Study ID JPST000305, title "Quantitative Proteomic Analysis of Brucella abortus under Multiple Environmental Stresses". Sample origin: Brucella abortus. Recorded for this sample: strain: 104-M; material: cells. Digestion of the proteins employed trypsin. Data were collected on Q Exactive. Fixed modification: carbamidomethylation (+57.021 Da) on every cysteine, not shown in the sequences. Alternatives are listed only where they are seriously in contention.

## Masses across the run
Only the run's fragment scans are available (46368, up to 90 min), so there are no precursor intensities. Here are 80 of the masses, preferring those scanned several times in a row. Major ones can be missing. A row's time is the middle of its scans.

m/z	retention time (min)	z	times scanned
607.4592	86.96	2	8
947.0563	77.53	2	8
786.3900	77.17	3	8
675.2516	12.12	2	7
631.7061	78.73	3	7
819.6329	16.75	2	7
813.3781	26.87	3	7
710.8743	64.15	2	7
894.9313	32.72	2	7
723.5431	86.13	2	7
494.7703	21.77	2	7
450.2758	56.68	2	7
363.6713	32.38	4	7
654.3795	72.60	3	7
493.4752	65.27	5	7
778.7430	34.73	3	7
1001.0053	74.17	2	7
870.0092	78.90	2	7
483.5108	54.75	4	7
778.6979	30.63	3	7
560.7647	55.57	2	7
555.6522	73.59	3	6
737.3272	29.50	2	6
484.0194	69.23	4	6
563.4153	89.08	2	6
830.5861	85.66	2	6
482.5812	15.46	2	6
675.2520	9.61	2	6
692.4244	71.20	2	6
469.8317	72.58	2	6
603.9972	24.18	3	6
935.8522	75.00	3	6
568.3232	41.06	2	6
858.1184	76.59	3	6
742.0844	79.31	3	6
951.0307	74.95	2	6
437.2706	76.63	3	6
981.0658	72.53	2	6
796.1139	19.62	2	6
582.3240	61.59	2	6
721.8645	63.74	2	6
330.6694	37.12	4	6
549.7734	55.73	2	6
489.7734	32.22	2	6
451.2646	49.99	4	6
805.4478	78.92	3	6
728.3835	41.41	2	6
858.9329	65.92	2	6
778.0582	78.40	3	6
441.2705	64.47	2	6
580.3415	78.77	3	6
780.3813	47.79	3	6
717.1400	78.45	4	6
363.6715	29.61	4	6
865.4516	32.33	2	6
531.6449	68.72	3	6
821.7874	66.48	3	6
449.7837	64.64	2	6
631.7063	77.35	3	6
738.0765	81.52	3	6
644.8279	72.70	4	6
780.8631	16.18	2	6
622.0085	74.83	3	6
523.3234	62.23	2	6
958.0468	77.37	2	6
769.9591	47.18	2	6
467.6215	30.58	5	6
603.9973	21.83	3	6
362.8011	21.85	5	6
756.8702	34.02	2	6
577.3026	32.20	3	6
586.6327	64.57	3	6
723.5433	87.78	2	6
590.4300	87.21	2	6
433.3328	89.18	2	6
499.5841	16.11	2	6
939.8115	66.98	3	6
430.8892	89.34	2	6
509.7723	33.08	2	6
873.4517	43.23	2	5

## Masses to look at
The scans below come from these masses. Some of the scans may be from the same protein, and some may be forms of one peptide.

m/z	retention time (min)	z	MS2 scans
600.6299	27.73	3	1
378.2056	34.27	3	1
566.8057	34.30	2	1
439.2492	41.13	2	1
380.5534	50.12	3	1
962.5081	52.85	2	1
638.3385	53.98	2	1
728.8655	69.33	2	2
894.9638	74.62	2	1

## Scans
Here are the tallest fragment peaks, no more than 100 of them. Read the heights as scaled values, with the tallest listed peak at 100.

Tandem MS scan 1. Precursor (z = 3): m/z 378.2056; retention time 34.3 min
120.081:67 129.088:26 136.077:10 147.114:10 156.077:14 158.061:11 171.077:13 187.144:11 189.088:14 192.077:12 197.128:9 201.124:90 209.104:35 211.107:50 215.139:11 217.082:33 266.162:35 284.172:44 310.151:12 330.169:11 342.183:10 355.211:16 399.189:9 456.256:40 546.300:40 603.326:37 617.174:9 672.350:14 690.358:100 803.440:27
Peaks accounted for: 147.114 y(1) | 284.172 y(2) | 355.211 y(3) | 456.256 y(4) | 603.326 y(5) | 690.358 y(6) | 803.440 y(7) | 215.139 b(2) | 330.169 b(3) | 266.162 y(2)-H2O | 672.350 y(6)-H2O | 197.128 b(2)-H2O | 187.144 a(2) | 189.088 internal-TD-CO | 201.124 internal-IS | 209.104 internal-AH | 217.082 internal-TD | 310.151 internal-TAH | 120.081 Imm-F
Peptide candidates:
- ITDISFTAHK, 0.99

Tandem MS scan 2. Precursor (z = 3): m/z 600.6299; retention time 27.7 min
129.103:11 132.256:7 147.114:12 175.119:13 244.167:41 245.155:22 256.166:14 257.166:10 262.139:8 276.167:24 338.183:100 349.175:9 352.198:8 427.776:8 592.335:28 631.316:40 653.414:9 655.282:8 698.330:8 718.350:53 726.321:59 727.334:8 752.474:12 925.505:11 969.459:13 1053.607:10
Peaks accounted for: 147.114 y(1) | 631.316 y(6) | 718.350 y(7) | 655.282 b(6) | 726.321 b(7) | 969.459 b(10) | 129.103 y(1)-H2O | 698.330 a(7)
Peptide candidates:
- VAHDTMAVSGLSGGNQQK, 0.90

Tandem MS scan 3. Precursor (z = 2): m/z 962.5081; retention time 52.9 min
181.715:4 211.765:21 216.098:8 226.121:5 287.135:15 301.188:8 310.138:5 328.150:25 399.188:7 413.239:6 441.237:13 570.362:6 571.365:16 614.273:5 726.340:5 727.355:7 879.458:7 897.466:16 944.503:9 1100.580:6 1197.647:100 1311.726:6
Peaks accounted for: 301.188 y(3) | 944.503 y(10) | 1100.580 y(12) | 1197.647 y(13) | 216.098 b(2) | 287.135 b(3) | 614.273 b(6) | 727.355 b(7) | 310.138 internal-PTE-H2O | 328.150 internal-PTE | 399.188 internal-APTE | 441.237 internal-PTEI
Peptide candidates:
- TNAPTEIPGVEVSGLSAPGK, 0.90

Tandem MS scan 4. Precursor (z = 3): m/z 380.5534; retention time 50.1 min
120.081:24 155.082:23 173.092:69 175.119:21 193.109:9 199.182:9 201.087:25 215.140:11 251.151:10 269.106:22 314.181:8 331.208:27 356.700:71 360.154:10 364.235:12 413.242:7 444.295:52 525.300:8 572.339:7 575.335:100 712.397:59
Peaks accounted for: 175.119 y(1) | 331.208 y(3) | 444.295 y(4) | 575.335 y(5) | 712.397 y(6) | 356.700 y(6)^2 | 413.242 y(7)^2 | 201.087 b(2) | 314.181 y(3)-NH3 | 525.300 y(9)-H2O^2 | 173.092 a(2) | 251.151 internal-IH | 269.106 internal-HM | 364.235 internal-LIH
Peptide candidates:
- AELIHMIVGR selected as M+1, 0.99

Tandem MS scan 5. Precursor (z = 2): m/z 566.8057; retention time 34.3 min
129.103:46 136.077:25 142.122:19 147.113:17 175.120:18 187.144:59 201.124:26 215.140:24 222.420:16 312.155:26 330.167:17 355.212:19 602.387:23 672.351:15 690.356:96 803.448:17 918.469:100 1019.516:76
Same neutral mass as scan 1, at another charge and at about the same time. Shared peaks include scan 1's b(2), b(3), y(1), y(3), y(6) and y(7).
Peaks accounted for: 147.113 y(1) | 355.212 y(3) | 690.356 y(6) | 803.448 y(7) | 918.469 y(8) | 1019.516 y(9) | 215.140 b(2) | 330.167 b(3) | 129.103 y(1)-H2O | 672.351 y(6)-H2O | 312.155 b(3)-H2O | 187.144 a(2) | 201.124 internal-IS
Peptide candidates:
- ITDISFTAHK, 0.99

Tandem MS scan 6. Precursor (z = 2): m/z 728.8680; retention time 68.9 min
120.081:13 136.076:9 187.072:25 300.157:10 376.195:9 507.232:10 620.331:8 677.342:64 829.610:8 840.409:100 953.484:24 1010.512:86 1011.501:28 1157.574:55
Peaks accounted for: 376.195 y(4) | 507.232 y(5) | 677.342 y(7) | 840.409 y(8) | 953.484 y(9) | 1010.512 y(10) | 1157.574 y(11) | 187.072 b(2) | 300.157 b(3) | 120.081 Imm-F | 136.076 Imm-Y
Peptide candidates:
- GEIFGIYGLMGSGR, 0.99

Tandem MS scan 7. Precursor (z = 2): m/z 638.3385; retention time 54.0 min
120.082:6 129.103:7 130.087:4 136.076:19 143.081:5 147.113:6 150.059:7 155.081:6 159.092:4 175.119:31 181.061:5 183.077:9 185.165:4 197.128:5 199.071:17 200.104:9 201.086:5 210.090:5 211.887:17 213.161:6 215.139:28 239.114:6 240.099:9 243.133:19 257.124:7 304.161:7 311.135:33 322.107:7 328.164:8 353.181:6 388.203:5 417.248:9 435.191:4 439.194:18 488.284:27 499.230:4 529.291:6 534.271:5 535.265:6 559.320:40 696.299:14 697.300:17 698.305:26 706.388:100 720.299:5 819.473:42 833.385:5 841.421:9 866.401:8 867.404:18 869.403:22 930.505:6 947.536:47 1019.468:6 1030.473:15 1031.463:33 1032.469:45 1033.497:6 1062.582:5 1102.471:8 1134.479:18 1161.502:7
Peaks accounted for: 175.119 y(1) | 304.161 y(2) | 417.248 y(3) | 488.284 y(4) | 559.320 y(5) | 706.388 y(6) | 819.473 y(7) | 947.536 y(8) | 201.086 b(2) | 930.505 y(8)-NH3 | 529.291 y(9)-H2O^2 | 183.077 b(2)-H2O | 311.135 b(3)-H2O | 439.194 b(4)-H2O | 841.421 b(8)-H2O | 143.081 internal-AA | 200.104 internal-AQ | 215.139 internal-IE-CO | 243.133 internal-IE | 257.124 internal-QQ | 328.164 internal-AQQ | 120.082 Imm-F
Peptide candidates:
- EAQQLFAAIER, 0.99

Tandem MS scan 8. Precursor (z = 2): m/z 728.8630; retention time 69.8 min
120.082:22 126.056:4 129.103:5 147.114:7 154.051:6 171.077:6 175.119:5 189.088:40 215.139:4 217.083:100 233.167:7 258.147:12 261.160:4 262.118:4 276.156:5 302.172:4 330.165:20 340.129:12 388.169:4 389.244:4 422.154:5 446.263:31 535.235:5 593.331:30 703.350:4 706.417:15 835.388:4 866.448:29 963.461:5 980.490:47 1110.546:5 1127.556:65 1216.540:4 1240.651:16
Peaks accounted for: 147.114 y(1) | 276.156 y(2) | 389.244 y(3) | 446.263 y(4) | 593.331 y(5) | 706.417 y(6) | 866.448 y(7) | 980.490 y(8) | 1127.556 y(9) | 1240.651 y(10) | 217.083 b(2) | 330.165 b(3) | 129.103 y(1)-H2O | 258.147 y(2)-H2O | 963.461 y(8)-NH3 | 189.088 a(2) | 302.172 a(3) | 233.167 internal-IF-CO | 261.160 internal-IF | 262.118 internal-FN | 388.169 internal-NCL | 422.154 internal-FNC | 535.235 internal-IFNC | 120.082 Imm-F
Peptide candidates:
- SEIFNCLFGLEK, 0.99

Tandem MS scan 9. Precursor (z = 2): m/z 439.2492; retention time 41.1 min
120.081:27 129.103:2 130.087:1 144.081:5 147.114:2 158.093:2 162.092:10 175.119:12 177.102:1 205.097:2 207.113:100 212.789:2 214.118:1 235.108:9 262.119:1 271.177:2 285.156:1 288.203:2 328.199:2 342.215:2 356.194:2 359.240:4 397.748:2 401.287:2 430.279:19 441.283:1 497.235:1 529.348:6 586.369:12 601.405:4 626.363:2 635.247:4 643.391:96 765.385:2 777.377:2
Peaks accounted for: 175.119 y(1) | 288.203 y(2) | 359.240 y(3) | 430.279 y(4) | 529.348 y(5) | 586.369 y(6) | 643.391 y(7) | 235.108 b(2) | 158.093 y(1)-NH3 | 271.177 y(2)-NH3 | 342.215 y(3)-NH3 | 626.363 y(7)-NH3 | 207.113 a(2) | 177.102 internal-FG-CO | 205.097 internal-FG | 214.118 internal-GGV | 262.119 internal-FGG | 285.156 internal-GGVA | 120.081 Imm-F
Peptide candidates:
- SFGGVAALR, 0.99

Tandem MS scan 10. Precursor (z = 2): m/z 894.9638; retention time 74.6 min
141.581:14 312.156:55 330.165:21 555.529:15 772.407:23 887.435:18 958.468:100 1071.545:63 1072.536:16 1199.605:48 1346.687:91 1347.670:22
Peaks accounted for: 772.407 y(6) | 887.435 y(7) | 958.468 y(8) | 1071.545 y(9) | 1199.605 y(10) | 1346.687 y(11) | 330.165 b(3) | 312.156 b(3)-H2O
Peptide candidates:
- LSEIFQIADSYTVFR, 0.99

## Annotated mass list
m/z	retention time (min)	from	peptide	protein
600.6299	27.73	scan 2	VAHDTMAVSGLSGGNQQK	rbsA-2
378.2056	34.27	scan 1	ITDISFTAHK	rbsA-2
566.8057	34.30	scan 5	ITDISFTAHK	rbsA-2
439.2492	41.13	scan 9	SFGGVAALR	rbsA-2
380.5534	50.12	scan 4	AELIHMIVGR selected as M+1	rbsA-2
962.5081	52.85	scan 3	TNAPTEIPGVEVSGLSAPGK	rbsA-2
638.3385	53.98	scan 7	EAQQLFAAIER	rbsA-2
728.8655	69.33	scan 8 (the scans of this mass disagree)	SEIFNCLFGLEK	rbsA-2
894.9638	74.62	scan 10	LSEIFQIADSYTVFR	rbsA-2

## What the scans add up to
- Scans 1, 2, 3, 4, 5, 6, 7, 8, 9 and 10: 9 peptides of RbsA-2, ribose ABC transporter, ATP-binding protein (rbsA-2, Q57BP4). These scans cover residues 13-21, 176-186, 201-215, 231-240, 249-304 and 386-403 of its 492 residues.